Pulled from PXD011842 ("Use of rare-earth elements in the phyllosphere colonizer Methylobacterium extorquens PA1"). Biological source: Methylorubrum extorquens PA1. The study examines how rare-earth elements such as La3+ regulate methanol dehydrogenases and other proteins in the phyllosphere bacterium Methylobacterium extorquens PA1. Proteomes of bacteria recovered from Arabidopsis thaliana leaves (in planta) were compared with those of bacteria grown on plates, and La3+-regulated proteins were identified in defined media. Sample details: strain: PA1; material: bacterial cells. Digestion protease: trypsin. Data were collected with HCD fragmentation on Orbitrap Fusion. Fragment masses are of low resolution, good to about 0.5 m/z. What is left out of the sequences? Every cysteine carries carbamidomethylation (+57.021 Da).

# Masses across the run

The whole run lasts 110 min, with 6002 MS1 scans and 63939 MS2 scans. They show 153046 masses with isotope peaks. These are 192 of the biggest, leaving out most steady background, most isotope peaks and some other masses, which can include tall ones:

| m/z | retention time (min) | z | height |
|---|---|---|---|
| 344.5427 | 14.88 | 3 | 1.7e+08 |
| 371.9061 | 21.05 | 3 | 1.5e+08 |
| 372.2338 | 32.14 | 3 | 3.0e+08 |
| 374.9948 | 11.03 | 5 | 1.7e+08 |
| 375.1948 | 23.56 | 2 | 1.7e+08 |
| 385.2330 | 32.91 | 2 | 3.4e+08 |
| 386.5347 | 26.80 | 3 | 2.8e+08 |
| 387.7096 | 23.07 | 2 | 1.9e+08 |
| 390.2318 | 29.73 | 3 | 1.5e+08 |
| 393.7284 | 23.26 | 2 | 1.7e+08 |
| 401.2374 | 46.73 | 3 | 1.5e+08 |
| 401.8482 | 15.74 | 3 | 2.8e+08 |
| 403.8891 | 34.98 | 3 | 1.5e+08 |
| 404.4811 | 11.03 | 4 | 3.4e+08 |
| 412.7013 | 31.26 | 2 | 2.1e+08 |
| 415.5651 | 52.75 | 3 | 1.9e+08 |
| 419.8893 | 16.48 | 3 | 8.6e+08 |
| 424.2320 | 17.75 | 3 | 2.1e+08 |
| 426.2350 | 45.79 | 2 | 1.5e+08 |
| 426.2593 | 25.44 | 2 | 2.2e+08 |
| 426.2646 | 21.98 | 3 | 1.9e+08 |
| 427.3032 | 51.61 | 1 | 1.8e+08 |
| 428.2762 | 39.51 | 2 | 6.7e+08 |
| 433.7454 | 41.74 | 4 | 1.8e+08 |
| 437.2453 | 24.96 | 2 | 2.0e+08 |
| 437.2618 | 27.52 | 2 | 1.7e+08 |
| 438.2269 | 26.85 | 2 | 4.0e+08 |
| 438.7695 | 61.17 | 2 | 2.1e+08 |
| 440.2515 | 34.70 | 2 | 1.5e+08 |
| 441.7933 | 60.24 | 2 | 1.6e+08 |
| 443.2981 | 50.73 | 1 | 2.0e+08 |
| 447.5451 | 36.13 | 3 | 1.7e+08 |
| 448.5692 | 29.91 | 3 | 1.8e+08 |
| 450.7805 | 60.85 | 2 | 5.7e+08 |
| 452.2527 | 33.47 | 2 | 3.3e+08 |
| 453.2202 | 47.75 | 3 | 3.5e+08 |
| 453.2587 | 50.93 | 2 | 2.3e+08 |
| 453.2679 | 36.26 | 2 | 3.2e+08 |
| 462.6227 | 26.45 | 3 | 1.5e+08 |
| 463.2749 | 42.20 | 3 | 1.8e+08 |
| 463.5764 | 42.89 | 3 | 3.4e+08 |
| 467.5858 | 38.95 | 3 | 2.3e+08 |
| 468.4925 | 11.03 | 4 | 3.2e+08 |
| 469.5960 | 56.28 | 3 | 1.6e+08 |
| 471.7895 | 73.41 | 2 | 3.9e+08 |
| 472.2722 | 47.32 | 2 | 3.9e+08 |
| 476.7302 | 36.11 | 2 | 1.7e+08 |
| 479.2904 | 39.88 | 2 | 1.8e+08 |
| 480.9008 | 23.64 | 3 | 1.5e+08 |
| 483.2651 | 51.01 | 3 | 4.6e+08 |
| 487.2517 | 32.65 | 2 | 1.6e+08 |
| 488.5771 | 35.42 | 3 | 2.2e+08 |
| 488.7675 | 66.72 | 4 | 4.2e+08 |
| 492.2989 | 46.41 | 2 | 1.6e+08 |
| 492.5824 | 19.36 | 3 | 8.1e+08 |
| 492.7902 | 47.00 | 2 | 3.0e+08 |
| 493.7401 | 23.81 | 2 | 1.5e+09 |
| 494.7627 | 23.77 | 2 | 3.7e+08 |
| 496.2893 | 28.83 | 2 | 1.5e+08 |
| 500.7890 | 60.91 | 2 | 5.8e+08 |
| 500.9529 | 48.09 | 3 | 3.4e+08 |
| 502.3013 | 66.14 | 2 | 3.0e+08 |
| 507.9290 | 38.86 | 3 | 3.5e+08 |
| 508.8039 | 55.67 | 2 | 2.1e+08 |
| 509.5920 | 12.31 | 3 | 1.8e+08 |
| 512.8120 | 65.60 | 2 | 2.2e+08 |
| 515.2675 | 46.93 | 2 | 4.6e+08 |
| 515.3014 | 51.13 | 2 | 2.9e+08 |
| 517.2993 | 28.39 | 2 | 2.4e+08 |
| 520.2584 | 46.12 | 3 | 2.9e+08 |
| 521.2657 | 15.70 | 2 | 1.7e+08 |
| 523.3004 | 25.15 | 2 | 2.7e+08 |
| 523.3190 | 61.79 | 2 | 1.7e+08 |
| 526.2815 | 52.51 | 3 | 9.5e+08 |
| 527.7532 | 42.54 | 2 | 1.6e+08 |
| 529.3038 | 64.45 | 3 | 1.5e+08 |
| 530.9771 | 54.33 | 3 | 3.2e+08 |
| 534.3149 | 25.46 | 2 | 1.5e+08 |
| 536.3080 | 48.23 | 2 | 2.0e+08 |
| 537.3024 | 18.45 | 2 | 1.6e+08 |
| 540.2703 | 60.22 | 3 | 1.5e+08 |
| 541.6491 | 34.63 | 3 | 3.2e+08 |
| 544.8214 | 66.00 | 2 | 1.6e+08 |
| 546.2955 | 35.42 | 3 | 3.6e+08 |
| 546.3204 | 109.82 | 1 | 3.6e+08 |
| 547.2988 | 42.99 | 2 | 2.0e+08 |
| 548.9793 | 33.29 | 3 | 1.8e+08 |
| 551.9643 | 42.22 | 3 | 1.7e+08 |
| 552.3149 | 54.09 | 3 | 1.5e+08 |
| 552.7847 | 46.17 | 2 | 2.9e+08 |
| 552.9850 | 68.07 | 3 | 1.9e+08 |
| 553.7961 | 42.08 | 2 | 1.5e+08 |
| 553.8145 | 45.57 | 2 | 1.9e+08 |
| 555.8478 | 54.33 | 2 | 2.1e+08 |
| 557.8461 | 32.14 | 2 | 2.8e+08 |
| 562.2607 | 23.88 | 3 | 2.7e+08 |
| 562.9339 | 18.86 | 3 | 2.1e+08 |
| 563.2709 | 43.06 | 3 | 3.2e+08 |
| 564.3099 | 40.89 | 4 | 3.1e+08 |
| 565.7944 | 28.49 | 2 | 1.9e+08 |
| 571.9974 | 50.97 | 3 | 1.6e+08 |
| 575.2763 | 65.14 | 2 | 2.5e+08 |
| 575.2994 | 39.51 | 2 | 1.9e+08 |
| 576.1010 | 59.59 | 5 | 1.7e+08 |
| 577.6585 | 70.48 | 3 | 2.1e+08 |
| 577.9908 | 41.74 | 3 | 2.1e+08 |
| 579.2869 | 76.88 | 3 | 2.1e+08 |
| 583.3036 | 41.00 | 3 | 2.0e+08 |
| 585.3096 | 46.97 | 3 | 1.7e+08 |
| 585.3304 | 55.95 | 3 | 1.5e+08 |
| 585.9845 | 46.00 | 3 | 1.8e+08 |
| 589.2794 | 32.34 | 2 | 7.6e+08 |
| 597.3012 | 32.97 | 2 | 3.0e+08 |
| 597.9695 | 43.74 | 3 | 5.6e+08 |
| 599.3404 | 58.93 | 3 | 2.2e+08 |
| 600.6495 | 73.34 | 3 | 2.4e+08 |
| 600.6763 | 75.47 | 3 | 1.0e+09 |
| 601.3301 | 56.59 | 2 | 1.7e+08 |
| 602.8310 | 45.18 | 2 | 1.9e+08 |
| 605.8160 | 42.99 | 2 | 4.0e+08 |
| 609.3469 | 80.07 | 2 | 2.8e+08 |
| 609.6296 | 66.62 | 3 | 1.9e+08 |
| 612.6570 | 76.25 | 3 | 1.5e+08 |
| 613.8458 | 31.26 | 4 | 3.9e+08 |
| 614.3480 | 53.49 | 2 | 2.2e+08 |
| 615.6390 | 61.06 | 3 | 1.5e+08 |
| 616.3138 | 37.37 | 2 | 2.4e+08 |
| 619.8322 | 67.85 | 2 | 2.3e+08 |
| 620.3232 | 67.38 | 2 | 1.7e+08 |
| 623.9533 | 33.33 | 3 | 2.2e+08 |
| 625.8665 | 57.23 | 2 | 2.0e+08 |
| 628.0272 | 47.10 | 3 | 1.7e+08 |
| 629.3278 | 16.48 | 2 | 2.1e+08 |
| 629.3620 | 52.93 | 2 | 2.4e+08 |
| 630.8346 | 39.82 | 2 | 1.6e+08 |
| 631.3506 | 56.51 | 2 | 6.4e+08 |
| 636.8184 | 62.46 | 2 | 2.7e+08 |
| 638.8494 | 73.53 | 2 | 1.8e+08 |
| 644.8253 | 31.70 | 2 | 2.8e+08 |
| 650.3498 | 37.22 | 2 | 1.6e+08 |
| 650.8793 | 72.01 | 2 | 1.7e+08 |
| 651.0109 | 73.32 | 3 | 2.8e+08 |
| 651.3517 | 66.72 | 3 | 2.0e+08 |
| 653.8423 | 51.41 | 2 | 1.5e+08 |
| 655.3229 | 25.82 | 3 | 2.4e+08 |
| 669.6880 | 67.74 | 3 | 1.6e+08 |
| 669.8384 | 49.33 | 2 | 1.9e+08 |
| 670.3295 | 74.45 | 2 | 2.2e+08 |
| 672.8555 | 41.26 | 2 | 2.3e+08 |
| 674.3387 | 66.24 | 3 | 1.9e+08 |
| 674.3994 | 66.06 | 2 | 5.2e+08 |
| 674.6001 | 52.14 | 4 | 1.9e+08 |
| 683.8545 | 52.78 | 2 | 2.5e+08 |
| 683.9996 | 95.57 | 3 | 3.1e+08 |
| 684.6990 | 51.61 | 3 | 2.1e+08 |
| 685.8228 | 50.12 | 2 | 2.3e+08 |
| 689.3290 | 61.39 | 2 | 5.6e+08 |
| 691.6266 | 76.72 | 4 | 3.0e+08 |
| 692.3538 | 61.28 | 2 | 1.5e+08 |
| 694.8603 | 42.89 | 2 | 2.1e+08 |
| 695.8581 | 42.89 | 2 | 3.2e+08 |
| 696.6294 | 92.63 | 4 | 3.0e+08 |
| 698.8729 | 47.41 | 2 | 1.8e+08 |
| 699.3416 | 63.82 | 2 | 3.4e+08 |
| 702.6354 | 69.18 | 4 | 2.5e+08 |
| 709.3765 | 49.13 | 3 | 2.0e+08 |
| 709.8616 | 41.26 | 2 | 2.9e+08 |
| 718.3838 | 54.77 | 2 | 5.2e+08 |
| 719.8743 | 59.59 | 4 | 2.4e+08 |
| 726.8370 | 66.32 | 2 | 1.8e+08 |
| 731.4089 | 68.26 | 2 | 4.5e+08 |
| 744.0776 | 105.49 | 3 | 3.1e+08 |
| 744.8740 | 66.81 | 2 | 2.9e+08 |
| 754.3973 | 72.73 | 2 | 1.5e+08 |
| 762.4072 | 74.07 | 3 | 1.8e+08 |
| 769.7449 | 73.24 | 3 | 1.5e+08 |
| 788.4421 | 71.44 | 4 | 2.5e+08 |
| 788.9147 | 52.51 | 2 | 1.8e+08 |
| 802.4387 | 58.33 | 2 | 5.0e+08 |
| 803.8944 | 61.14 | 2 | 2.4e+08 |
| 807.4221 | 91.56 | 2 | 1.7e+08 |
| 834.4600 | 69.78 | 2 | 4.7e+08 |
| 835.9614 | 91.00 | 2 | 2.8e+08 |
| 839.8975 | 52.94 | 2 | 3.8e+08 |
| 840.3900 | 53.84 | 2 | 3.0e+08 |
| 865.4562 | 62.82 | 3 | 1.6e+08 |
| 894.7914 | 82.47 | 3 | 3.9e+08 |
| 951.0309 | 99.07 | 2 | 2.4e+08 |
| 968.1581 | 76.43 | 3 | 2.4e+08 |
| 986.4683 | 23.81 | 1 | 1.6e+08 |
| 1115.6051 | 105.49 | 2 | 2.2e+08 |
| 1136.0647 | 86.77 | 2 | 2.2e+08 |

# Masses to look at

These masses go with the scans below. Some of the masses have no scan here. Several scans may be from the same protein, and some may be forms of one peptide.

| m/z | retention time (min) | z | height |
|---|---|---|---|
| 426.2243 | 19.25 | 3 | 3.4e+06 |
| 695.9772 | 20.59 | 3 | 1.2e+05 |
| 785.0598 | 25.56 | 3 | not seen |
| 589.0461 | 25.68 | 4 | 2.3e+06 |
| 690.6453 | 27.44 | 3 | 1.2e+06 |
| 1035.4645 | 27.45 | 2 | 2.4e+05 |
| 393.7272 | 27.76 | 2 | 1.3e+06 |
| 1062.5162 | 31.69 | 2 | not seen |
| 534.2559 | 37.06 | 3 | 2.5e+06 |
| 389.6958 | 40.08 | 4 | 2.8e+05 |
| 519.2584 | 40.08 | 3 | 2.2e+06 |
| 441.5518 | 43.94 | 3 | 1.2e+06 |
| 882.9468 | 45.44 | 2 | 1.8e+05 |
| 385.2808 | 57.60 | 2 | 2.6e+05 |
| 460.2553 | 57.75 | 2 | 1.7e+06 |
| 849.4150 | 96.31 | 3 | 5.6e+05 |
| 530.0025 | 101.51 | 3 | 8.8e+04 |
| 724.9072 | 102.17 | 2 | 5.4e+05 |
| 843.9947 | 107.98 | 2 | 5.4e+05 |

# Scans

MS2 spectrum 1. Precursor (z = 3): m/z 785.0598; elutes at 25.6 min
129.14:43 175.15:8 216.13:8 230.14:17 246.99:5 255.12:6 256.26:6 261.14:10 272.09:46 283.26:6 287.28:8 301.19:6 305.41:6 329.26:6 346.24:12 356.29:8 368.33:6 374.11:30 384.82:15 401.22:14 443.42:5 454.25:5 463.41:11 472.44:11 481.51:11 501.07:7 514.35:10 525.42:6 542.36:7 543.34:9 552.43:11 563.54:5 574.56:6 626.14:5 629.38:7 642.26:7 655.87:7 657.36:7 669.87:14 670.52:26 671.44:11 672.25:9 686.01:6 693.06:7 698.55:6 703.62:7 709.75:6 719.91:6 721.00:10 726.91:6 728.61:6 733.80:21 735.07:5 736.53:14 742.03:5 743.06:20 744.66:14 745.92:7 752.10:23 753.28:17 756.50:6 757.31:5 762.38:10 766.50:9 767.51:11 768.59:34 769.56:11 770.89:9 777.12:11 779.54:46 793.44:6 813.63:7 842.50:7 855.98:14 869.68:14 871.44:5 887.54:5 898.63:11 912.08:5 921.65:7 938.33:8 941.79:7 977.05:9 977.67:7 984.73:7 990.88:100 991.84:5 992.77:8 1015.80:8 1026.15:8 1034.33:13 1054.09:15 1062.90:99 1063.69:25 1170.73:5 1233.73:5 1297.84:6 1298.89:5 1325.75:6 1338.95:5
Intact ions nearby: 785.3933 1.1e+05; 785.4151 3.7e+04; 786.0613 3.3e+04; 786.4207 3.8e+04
Fragment annotation: {"y1+ +R": 175.15, "y3+ +PE": 401.22, "y4+ +A": 472.44, "y5+ +A": 543.34, "y5++": 272.09, "y7+ +PQ": 768.59, "y7++": 384.82, "y8+ +T": 869.68, "y9+ +D": 984.73, "y11+ +GE": 1170.73, "y13++ +PA": 669.87, "y17++": 898.63, "y19++ +PS": 990.88, "y20++ +S": 1034.33, "y21++ +G": 1062.90, "b2+ +TK": 230.14, "b3+ +G": 287.28, "b4+ +S": 374.11, "b9+": 887.54, "b10+ +K": 1015.80, "b15++": 743.06, "b16++ +T": 793.44, "b20++": 977.05, "y5-H2O+": 525.42, "b4-H2O+": 356.29, "a4+": 346.24, "y14++ or b15-H2O++": 733.80, "p-H2O+++": 779.54, "y7+ isotope": 769.56}
Shortlist: {"TKGSPSITDKPAGEDTPQAAPER": "almost certain"}
From: MxaC protein (mxaC, A0A2N9AKN3, Methylorubrum extorquens)

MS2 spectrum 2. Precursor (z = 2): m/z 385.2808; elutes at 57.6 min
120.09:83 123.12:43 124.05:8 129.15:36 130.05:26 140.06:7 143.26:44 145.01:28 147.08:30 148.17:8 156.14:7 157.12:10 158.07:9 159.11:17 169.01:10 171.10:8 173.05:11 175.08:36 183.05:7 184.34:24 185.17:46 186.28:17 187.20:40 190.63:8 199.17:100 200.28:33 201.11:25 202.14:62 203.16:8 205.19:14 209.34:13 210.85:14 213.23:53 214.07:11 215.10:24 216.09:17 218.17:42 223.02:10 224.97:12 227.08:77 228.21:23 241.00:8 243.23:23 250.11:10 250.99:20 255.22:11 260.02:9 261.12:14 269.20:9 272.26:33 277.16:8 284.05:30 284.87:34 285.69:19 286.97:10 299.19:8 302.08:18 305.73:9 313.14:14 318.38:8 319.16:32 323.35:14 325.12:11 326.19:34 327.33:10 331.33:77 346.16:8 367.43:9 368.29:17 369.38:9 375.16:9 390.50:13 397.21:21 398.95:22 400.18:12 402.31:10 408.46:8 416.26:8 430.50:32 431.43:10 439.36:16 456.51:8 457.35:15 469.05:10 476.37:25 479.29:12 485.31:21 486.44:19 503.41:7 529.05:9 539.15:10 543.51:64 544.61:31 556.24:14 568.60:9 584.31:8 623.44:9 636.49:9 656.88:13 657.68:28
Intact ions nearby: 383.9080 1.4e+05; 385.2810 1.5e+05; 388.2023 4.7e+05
Fragment annotation: {"y1+ +K": 147.08, "y2+ +A": 218.17, "y3+ +L": 331.33, "y4+ +V": 430.50, "y5+ +L": 543.51, "y5++": 272.26, "b2+ +LL": 227.08, "b4+ +LV": 439.36, "b6+ +LA": 623.44, "y1-H2O+": 129.15, "a2+": 199.17, "y4+ isotope": 431.43, "y5+ isotope": 544.61}
Shortlist: {"LLLVLAK": "more likely than not", "ILLVIAK": "less likely"}
From: MxaC protein (mxaC, A0A2N9AKN3, Methylorubrum extorquens)

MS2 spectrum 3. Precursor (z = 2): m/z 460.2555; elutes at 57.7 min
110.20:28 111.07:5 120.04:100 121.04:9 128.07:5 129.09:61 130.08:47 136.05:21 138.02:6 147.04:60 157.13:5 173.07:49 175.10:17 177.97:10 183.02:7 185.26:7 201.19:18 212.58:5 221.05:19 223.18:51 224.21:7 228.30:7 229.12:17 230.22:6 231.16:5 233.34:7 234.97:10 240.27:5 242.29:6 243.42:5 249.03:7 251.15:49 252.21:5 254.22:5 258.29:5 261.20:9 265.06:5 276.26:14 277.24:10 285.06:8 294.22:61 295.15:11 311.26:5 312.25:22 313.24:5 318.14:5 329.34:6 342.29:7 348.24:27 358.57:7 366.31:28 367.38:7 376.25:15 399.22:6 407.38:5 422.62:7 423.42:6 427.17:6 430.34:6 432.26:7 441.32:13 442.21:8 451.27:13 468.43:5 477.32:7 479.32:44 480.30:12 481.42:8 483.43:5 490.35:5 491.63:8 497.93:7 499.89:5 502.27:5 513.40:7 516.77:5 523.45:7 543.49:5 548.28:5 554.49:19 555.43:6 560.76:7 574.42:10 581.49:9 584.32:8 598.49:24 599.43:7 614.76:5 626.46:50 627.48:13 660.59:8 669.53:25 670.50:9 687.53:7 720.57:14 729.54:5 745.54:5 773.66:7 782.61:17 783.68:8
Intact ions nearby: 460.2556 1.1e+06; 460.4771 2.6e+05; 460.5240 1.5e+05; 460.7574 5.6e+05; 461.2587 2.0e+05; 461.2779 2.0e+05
Fragment annotation: {"y1+ +K": 147.04, "y2+ +F": 294.22, "y3+ +F": 441.32, "y4+ +L": 554.49, "y5+ +D": 669.53, "y6+ +L": 782.61, "b2+ +HL": 251.15, "b3+ +D": 366.31, "b4+ +L": 479.32, "b5+ +F": 626.46, "y2-H2O+": 276.26, "b2-H2O+": 233.34, "b3-H2O+": 348.24, "a2+": 223.18, "a5+": 598.49, "p-H2O++": 451.27, "imm. F": 120.04, "b3+ isotope": 367.38, "b4+ isotope": 480.30, "y4+ isotope": 555.43, "b5+ isotope": 627.48, "y5+ isotope": 670.50, "y6+ isotope": 783.68}
Shortlist: {"HLDLFFK": "almost certain"}
From: MxaC protein (mxaC, A0A2N9AKN3, Methylorubrum extorquens)

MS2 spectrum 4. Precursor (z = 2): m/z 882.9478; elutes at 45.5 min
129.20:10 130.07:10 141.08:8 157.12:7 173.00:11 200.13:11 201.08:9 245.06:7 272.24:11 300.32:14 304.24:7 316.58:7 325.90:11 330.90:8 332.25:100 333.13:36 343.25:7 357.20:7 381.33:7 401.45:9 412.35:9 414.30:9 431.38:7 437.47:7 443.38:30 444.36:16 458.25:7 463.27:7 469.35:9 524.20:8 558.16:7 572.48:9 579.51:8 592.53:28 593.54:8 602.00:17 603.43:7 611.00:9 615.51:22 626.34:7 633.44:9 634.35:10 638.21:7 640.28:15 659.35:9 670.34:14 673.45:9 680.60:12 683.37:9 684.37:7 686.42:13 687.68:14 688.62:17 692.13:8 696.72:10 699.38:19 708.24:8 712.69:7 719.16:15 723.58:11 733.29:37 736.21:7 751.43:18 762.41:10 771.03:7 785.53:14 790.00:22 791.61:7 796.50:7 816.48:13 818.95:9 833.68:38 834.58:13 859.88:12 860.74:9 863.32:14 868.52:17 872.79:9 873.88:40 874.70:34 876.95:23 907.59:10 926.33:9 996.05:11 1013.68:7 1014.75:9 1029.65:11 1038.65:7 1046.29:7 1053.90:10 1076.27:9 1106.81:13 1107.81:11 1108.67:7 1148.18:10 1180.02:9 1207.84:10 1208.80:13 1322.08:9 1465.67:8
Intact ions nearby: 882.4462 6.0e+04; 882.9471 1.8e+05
Fragment annotation: {"y4+": 443.38, "y6+ +TA": 615.51, "y7+ +A": 686.42, "y8+ +V": 785.53, "y10+ +EV": 1013.68, "y12+ +GH": 1207.84, "y15++ +GEA": 733.29, "b2+ +WL": 300.32, "b3+ +G": 357.20, "b7+": 751.43, "a2+": 272.24, "a4+": 458.25, "a7+": 723.58, "p-H2O++": 873.88}
Shortlist: {"WLGEAGHEVVATAPNGR with an M+1 precursor": "almost certain"}
From: Protein-glutamate methylesterase/protein-glutamine glutaminase (cheB, A0AAX3WMK4, Methylorubrum extorquens)

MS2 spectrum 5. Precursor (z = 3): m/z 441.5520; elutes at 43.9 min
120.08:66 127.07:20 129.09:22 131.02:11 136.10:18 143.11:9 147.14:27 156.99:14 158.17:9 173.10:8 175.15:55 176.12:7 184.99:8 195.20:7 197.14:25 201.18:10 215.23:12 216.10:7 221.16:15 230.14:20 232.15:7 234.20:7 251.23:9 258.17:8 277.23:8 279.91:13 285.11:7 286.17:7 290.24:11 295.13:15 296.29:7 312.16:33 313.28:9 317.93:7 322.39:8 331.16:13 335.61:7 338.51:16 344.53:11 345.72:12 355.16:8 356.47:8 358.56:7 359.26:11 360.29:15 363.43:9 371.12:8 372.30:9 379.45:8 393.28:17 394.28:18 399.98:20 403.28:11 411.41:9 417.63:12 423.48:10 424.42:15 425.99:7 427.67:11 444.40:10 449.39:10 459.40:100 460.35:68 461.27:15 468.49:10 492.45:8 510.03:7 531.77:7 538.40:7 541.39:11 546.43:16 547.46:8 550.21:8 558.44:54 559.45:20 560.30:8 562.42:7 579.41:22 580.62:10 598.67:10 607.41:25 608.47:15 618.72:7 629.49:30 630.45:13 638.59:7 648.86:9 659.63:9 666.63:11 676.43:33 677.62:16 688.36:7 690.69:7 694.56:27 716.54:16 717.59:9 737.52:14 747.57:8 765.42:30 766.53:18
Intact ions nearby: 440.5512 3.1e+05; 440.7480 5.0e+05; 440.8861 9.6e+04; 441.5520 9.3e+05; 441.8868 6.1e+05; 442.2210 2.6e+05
Fragment annotation: {"y1+ +R": 175.15, "y2+ +H": 312.16, "y3+ +F": 459.40, "y4+ +V": 558.44, "y5+ +A": 629.49, "y6+ +S": 716.54, "b3+ +RMD": 403.28, "b5+ +GF": 607.41, "b7+ +SA": 765.42, "y4-NH3+": 541.39, "b6-H2O+": 676.43, "imm. F": 120.08, "y4+ isotope": 559.45, "y5+ isotope": 630.45, "b6-H2O+ isotope": 677.62, "y6+ isotope": 717.59, "b7+ isotope": 766.53}
Shortlist: {"RMDGFSAVFHR": "almost certain"}
From: Molybdenum cofactor biosynthesis protein B (moaB, A0AAX3WHF0, Methylorubrum extorquens)

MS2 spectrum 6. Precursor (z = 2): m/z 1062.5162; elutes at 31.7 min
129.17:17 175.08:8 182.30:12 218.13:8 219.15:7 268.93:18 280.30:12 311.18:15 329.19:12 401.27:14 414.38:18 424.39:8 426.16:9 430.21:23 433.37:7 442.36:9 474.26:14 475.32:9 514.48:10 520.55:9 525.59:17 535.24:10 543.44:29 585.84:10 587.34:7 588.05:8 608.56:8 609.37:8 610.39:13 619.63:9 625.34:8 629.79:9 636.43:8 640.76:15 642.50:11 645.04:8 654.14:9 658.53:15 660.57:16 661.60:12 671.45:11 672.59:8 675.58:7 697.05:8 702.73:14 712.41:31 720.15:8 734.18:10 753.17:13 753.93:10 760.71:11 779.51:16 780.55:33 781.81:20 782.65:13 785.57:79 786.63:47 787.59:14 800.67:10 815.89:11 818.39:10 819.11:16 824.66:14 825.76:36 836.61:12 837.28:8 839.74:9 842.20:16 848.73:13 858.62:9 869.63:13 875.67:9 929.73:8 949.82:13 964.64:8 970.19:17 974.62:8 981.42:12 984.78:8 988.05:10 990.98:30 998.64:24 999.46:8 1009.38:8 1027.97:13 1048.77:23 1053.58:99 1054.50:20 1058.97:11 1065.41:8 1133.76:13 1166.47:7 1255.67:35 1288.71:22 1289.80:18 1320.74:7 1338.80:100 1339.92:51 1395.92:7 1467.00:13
Against scan 1, the neutral mass is about 229.14 Da lighter. Recurring here: that scan's y3+, y8+ and y9+. Shifted by that mass: scan 1's b9+ to 658.53 (b7+ here).
Fragment annotation: {"y3+ +PER": 401.27, "y6+ +QAA": 671.45, "y8+ +TP": 869.63, "y9+ +D": 984.78, "y13+": 1338.80, "y14+ +K": 1467.00, "y14++": 734.18, "y16++ +TD": 842.20, "b4+": 329.19, "b5+ +I": 442.36, "b7+ +TD": 658.53, "b13+": 1255.67, "y13-H2O+": 1320.74, "b4-H2O+": 311.18, "b5-H2O+": 424.39, "a5+": 414.38, "y5+ or b6+": 543.44, "p-H2O++": 1053.58, "y13+ isotope": 1339.92}
Shortlist: {"GSPSITDKPAGEDTPQAAPER": "almost certain"}
From: MxaC protein (mxaC, A0A2N9AKN3, Methylorubrum extorquens)

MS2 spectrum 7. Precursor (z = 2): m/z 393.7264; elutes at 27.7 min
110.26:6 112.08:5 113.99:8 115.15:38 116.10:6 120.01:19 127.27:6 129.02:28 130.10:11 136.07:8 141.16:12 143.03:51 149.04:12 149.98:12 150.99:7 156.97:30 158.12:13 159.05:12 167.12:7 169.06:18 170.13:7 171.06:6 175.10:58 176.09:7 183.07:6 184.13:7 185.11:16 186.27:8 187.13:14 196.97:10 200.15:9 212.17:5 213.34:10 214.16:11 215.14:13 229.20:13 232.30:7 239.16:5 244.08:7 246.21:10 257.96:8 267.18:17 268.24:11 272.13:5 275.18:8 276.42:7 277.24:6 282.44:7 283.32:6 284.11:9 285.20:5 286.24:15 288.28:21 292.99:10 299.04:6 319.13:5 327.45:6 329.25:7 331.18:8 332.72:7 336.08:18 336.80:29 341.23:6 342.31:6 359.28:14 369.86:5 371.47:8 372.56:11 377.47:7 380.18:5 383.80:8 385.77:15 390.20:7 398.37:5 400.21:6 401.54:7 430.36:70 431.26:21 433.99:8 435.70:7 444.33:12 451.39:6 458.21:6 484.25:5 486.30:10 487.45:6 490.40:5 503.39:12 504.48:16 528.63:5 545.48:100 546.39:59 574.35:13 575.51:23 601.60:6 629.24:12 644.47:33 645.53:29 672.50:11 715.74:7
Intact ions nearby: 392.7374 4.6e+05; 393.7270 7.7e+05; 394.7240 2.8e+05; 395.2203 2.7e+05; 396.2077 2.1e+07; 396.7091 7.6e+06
Fragment annotation: {"y1+ +R": 175.10, "y2+ +A": 246.21, "y3+ +L": 359.28, "y4+ +A": 430.36, "y5+ +D": 545.48, "y6+ +V": 644.47, "b2+ +AA": 143.03, "y2-NH3+": 229.20, "y3-H2O+": 341.23, "y3-NH3+": 342.31, "a2+": 115.15, "a3+": 214.16, "y4+ isotope": 431.26}
Shortlist: {"AAVDALAR": "almost certain"}
From: Protein-glutamate methylesterase/protein-glutamine glutaminase (cheB, A0AAX3WMK4, Methylorubrum extorquens)

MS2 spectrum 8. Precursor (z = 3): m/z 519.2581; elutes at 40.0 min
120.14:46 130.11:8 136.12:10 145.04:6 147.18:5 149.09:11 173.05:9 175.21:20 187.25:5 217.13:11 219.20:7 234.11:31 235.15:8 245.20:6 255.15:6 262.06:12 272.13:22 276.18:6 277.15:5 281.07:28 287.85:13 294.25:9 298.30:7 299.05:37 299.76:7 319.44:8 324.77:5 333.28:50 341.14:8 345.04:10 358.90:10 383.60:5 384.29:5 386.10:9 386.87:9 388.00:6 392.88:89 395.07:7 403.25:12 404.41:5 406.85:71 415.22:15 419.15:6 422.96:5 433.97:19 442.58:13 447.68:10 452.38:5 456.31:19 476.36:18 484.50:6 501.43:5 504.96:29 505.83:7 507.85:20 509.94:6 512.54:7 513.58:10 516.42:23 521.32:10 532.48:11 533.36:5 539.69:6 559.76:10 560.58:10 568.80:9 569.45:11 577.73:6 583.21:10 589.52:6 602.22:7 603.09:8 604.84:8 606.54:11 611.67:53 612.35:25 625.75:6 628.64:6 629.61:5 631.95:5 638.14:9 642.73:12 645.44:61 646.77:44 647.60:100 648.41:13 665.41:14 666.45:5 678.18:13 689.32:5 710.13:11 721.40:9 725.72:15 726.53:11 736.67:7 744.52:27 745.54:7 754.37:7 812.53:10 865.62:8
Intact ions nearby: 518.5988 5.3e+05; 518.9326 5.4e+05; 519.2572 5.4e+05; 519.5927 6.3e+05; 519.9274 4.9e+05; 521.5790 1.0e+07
Fragment annotation: {"y1+ +R": 175.21, "y3+ +MP": 403.25, "y4+ +I": 516.42, "y5+ +E": 645.44, "y6+ +V": 744.52, "y10++": 631.95, "y11++ +R": 710.13, "b2+ +HR": 294.25, "b5+ +PCN": 665.41, "b5++": 333.28, "b6+ +F": 812.53, "b6++": 406.85, "b7++ +V": 456.31, "p-H2O+++": 513.58, "imm. F": 120.14, "b5+ isotope": 666.45, "y6+ isotope": 745.54}
Shortlist: {"HRPCNFVEIMPR": "almost certain"}
From: Molybdenum cofactor biosynthesis protein B (moaB, A0AAX3WHF0, Methylorubrum extorquens)

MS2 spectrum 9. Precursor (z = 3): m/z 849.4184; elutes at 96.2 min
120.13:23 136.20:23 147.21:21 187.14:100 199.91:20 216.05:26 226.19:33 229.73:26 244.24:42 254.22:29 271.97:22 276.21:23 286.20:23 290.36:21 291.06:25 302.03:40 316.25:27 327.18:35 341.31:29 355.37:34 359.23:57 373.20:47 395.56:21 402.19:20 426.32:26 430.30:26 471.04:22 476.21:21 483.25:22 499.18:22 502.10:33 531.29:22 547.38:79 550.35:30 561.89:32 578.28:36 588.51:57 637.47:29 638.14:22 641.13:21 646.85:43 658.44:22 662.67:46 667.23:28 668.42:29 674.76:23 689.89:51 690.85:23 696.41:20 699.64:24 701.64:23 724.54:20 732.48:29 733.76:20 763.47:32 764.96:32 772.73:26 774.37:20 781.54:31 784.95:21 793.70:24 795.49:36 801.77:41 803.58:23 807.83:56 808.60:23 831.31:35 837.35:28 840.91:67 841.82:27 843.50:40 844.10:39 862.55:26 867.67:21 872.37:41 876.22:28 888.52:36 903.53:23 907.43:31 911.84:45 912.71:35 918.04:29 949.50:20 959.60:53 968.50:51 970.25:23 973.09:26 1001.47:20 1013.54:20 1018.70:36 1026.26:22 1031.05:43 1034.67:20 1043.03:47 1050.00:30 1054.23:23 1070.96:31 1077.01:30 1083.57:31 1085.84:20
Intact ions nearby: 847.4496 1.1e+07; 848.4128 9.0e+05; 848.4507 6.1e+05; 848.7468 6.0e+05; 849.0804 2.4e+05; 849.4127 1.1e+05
Fragment annotation: none made
Shortlist: no peptide assigned

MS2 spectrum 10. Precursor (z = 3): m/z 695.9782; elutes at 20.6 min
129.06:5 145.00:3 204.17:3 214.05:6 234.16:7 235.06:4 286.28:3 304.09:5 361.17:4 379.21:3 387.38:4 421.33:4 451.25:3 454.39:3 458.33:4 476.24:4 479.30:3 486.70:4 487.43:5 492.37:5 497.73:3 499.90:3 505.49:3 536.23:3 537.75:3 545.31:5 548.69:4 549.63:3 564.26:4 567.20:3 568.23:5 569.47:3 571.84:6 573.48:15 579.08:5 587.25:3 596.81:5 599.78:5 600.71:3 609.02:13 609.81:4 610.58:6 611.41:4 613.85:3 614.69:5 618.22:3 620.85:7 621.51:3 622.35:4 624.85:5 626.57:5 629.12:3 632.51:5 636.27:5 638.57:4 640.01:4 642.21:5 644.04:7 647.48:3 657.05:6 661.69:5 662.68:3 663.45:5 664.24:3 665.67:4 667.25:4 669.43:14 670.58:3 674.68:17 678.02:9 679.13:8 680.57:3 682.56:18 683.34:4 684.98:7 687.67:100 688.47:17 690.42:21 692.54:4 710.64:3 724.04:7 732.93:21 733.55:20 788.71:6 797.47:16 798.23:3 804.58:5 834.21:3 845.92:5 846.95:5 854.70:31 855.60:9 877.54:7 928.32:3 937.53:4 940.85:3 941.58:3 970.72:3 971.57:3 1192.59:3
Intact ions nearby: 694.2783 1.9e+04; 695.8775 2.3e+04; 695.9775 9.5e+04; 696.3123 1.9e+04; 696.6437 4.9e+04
Fragment annotation: {"y2+ +SK": 234.16, "y4+ +EE": 492.37, "y11++": 573.48, "y12++ +A": 609.02, "y13++ +F": 682.56, "y14++ +T": 732.93, "y15++ +E": 797.47, "y16++ +N": 854.70, "b2+ +SG": 145.00, "b4+ +SM[Oxidation]": 379.21, "b6+ +NE": 622.35}
Shortlist: {"SGSM[Oxidation]NETFAGRQPSGAEESK": "almost certain"}
From: MxaC protein (mxaC, A0A2N9AKN3, Methylorubrum extorquens)

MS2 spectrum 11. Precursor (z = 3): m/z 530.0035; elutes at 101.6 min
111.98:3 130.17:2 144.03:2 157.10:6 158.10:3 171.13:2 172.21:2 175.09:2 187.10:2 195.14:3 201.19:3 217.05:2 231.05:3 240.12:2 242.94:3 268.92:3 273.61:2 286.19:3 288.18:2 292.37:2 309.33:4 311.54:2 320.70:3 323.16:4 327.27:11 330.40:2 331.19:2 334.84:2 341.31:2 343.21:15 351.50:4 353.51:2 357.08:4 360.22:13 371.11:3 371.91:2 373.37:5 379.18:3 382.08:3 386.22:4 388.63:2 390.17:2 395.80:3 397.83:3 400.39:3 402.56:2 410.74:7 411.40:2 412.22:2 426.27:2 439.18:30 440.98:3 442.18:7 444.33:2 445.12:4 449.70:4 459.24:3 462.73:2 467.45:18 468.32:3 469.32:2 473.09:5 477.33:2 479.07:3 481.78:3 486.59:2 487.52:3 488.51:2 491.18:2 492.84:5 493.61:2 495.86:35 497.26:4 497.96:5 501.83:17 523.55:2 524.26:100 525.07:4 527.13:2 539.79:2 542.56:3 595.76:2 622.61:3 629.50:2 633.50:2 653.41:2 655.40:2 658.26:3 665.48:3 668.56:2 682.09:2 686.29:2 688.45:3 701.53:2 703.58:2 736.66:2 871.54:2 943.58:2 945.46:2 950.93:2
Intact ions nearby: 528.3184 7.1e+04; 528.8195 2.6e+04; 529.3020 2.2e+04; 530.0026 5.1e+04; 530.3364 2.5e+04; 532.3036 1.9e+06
Fragment annotation: none made
Shortlist: none found

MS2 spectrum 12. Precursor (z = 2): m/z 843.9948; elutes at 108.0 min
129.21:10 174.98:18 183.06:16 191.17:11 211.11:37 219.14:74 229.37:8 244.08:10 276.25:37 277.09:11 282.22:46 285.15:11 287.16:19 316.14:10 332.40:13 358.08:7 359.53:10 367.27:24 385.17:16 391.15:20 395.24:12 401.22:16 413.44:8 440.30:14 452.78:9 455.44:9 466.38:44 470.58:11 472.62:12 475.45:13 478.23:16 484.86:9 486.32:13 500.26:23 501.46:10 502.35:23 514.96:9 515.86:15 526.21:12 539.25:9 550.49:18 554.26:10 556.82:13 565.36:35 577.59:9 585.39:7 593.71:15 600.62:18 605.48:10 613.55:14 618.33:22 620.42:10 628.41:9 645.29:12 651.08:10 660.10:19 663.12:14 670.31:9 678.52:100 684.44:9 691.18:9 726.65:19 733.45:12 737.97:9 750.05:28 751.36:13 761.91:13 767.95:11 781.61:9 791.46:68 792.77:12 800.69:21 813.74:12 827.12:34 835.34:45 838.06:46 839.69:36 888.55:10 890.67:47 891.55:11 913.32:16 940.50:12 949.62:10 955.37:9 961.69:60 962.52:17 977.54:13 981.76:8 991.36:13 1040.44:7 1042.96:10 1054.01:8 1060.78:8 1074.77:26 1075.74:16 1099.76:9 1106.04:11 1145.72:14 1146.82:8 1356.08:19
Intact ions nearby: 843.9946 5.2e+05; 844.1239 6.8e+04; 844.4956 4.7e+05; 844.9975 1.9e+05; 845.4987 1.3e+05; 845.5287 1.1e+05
Fragment annotation: {"y2+ +TR": 276.25, "y3+ +D": 391.15, "y4+ +S": 478.23, "y5+ +V": 577.59, "y6+ +T": 678.52, "y7+ +L": 791.46, "y8+ +V": 890.67, "y9+ +A": 961.69, "y10+ +I": 1074.77, "y11+ +A": 1145.72, "y13+ +PL": 1356.08, "b2+ +AF": 219.14, "b3+ +I": 332.40, "b6+ +PLA": 613.55, "b7+ +I": 726.65, "a2+": 191.17, "a6+": 585.39, "p-H2O++": 835.34, "y8+ isotope": 891.55, "y9+ isotope": 962.52, "y10+ isotope": 1075.74, "y11+ isotope": 1146.82}
Shortlist: {"AFIPLAIAVLTVSDTR": "almost certain"}
From: Molybdenum cofactor biosynthesis protein B (moaB, A0AAX3WHF0, Methylorubrum extorquens)

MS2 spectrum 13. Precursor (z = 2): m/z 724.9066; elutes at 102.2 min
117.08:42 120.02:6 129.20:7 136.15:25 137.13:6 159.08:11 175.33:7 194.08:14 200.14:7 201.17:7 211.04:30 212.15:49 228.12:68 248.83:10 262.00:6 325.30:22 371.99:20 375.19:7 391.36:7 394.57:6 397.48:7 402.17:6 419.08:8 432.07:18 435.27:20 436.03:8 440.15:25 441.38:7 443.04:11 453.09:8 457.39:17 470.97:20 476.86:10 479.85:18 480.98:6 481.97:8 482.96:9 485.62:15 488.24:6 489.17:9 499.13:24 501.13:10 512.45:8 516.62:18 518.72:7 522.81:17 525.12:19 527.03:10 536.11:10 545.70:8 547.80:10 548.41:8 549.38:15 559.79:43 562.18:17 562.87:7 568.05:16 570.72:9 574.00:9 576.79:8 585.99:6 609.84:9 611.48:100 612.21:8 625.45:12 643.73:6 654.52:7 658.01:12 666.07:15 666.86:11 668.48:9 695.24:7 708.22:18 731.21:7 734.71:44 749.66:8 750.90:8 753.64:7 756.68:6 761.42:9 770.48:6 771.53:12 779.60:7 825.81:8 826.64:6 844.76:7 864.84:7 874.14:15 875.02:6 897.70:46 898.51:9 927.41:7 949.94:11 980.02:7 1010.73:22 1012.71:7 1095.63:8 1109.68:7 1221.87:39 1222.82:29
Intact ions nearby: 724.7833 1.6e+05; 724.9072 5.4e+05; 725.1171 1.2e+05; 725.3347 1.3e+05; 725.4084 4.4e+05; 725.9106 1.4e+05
Fragment annotation: {"y1+ +R": 175.33, "y3+ +FL": 435.27, "y4+ +L": 548.41, "y5+ +W": 734.71, "y6+ +Y": 897.70, "y7+ +L": 1010.73, "y9+ +PN": 1221.87, "y9++": 611.48, "b2+ +VQ": 228.12, "b3+ +P": 325.30, "a2+": 200.14, "imm. F": 120.02, "imm. Y": 136.15, "imm. W": 159.08, "y6+ isotope": 898.51, "y9+ isotope": 1222.82}
Shortlist: {"VQPNLYWLFLR": "almost certain"}
From: MxaC protein (mxaC, A0A2N9AKN3, Methylorubrum extorquens)

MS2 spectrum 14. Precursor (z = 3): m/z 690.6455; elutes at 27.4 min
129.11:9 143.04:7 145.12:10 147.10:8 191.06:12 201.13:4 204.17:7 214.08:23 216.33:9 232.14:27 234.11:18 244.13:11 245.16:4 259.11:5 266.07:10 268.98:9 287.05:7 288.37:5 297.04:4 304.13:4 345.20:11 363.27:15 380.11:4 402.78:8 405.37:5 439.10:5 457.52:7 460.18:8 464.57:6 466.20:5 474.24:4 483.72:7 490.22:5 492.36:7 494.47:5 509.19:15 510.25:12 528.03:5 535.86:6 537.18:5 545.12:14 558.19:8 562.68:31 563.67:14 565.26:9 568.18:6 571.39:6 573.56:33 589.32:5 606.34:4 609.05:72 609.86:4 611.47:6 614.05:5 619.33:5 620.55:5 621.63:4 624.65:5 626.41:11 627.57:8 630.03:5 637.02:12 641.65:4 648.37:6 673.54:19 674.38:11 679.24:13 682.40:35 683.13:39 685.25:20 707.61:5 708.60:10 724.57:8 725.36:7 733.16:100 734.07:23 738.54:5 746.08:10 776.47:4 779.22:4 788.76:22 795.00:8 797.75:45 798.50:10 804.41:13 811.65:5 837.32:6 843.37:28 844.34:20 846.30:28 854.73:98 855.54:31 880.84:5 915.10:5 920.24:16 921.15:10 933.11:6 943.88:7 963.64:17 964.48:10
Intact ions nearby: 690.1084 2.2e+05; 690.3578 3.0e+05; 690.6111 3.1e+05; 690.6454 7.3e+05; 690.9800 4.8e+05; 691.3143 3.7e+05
Against scan 10, this peptide measures about 16.00 Da lighter. Recurring here: scan 10's b2+, y2+, y4+, y11++, y12++, y14++ and y15++. Moved by the same mass: that scan's b6+ to 606.34.
Fragment annotation: {"y1+ +K": 147.10, "y2+ +S": 234.11, "y4+ +EE": 492.36, "y8+": 804.41, "y8++": 402.78, "y10++ +RQ": 545.12, "y11++ +G": 573.56, "y12++ +A": 609.05, "y14++ +TF": 733.16, "y15++ +E": 797.75, "y17++ +MN": 920.24, "y18++ +S": 963.64, "b2+ +SG": 145.12, "b3+ +S": 232.14, "b6+ +MNE": 606.34, "y1-H2O+": 129.11, "b3-H2O+": 214.08, "b6-NH3+": 589.32, "a3+": 204.17, "b4-H2O+ or y3-H2O+": 345.20, "y3+ or b4+": 363.27, "b13-H2O++ or y13-H2O++": 673.54, "y13++ or b13++": 682.40, "y16++ or b17++": 854.73}
Shortlist: {"SGSMNETFAGRQPSGAEESK": "almost certain"}
From: MxaC protein (mxaC, A0A2N9AKN3, Methylorubrum extorquens)

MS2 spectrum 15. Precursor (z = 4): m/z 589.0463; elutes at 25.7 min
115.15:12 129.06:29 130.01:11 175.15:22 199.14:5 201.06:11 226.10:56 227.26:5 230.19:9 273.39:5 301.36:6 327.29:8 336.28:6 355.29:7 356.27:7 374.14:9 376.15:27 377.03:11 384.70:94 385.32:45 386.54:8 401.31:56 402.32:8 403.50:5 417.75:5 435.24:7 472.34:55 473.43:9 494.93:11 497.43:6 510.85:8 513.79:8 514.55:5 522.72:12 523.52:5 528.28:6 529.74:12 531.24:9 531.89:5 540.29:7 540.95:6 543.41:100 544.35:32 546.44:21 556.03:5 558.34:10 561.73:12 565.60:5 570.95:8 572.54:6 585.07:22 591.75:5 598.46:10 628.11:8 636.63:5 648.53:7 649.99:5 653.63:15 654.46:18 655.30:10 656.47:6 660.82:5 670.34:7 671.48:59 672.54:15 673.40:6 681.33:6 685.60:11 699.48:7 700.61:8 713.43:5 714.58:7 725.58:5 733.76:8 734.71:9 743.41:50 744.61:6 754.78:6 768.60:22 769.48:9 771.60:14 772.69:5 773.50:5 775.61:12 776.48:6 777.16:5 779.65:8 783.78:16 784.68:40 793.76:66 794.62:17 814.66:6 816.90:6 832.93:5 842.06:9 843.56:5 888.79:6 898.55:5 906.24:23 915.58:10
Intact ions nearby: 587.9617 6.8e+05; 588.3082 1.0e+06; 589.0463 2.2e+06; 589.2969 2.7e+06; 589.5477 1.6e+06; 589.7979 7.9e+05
Same neutral mass as scan 1, at another charge and at about the same time. Shared peaks include scan 1's b2+, b16++, y1+, y3+, y4+, y5+, y7+ and y17++.
Fragment annotation: {"y1+ +R": 175.15, "y3+ +PE": 401.31, "y4+ +A": 472.34, "y5+ +A": 543.41, "y7+ +PQ": 768.60, "y17++": 898.55, "b2+ +TK": 230.19, "b6+": 558.34, "b14++": 685.60, "b16++ +DT": 793.76, "b18++ +PQ": 906.24, "b16-H2O++": 784.68, "y16+++ or b17+++": 561.73, "b7-NH3+ or y6-NH3+": 654.46, "y6+ or b7+": 671.48, "y16++ or b17++": 842.06, "y3+ isotope": 402.32, "y4+ isotope": 473.43, "y5+ isotope": 544.35, "y7+ isotope": 769.48}
Shortlist: {"TKGSPSITDKPAGEDTPQAAPER": "almost certain"}
From: MxaC protein (mxaC, A0A2N9AKN3, Methylorubrum extorquens)

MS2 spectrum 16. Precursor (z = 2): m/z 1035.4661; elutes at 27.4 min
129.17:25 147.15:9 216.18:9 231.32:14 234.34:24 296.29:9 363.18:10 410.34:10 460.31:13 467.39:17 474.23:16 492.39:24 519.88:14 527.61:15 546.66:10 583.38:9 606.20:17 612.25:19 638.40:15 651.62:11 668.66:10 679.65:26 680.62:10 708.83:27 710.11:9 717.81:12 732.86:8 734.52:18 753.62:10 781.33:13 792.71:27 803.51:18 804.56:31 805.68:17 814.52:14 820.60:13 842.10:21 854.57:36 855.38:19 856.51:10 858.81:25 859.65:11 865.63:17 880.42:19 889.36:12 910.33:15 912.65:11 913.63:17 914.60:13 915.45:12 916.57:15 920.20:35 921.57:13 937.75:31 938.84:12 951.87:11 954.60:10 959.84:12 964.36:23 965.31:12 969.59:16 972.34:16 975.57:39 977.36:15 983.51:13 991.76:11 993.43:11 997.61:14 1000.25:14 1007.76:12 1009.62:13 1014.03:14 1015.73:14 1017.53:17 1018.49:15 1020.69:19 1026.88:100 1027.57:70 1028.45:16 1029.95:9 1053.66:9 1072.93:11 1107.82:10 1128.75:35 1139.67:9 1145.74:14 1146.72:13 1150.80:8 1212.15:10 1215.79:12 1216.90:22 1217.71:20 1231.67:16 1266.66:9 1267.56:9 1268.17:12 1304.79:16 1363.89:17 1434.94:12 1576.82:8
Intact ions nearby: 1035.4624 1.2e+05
The same neutral mass as scan 14, at another charge and at about the same time. Shared peaks include that scan's y1+, y2+, y4+, y8+ and y17++.
Fragment annotation: {"y1+ +K": 147.15, "y2+ +S": 234.34, "y4+ +EE": 492.39, "y8+": 804.56, "y11+ +GRQ": 1145.74, "y12+ +A": 1216.90, "y13+ +F": 1363.89, "y17++": 920.20, "b12+": 1266.66, "b5-NH3+": 460.31, "b4+ or y3+": 363.18, "b8+ or y16++": 854.57, "p-H2O++": 1026.88, "y8+ isotope": 805.68, "y12+ isotope": 1217.71, "b12+ isotope": 1267.56}
Shortlist: {"SGSMNETFAGRQPSGAEESK": "almost certain"}
From: MxaC protein (mxaC, A0A2N9AKN3, Methylorubrum extorquens)

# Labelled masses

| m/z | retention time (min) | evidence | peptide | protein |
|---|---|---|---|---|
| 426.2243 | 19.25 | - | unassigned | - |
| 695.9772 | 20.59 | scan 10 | SGSM[Oxidation]NETFAGRQPSGAEESK | mxaC |
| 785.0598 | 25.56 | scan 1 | TKGSPSITDKPAGEDTPQAAPER | mxaC |
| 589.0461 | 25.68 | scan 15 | TKGSPSITDKPAGEDTPQAAPER | mxaC |
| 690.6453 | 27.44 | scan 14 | SGSMNETFAGRQPSGAEESK | mxaC |
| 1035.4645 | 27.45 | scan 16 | SGSMNETFAGRQPSGAEESK | mxaC |
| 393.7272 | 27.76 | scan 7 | AAVDALAR | cheB |
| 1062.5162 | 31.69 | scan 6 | GSPSITDKPAGEDTPQAAPER | mxaC |
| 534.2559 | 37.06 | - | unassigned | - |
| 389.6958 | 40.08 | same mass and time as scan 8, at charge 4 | HRPCNFVEIMPR | moaB |
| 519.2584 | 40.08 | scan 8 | HRPCNFVEIMPR | moaB |
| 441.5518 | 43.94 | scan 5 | RMDGFSAVFHR | moaB |
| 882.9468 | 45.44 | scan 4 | WLGEAGHEVVATAPNGR with an M+1 precursor | cheB |
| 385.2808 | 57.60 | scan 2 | LLLVLAK (I or L uncertain) | mxaC |
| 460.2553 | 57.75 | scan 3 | HLDLFFK | mxaC |
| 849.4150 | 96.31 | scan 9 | unassigned | - |
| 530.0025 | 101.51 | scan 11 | unassigned | - |
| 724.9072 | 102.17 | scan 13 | VQPNLYWLFLR | mxaC |
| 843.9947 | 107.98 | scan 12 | AFIPLAIAVLTVSDTR | moaB |

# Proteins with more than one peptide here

- Scans 1, 2, 3, 6, 10, 13, 14, 15 and 16: 6 peptides of MxaC protein (mxaC, A0A2N9AKN3, Methylorubrum extorquens). These scans cover residues 96-115, 221-261 and 317-323 of its 355 residues.
- Scans 4 and 7: 2 peptides of Protein-glutamate methylesterase/protein-glutamine glutaminase (cheB, A0AAX3WMK4, Methylorubrum extorquens). These scans cover residues 35-59 of its 382 residues.
- Scans 5, 8 and 12: 3 peptides of Molybdenum cofactor biosynthesis protein B (moaB, A0AAX3WHF0, Methylorubrum extorquens). These scans cover residues 9-24, 100-110 and 161-172 of its 185 residues.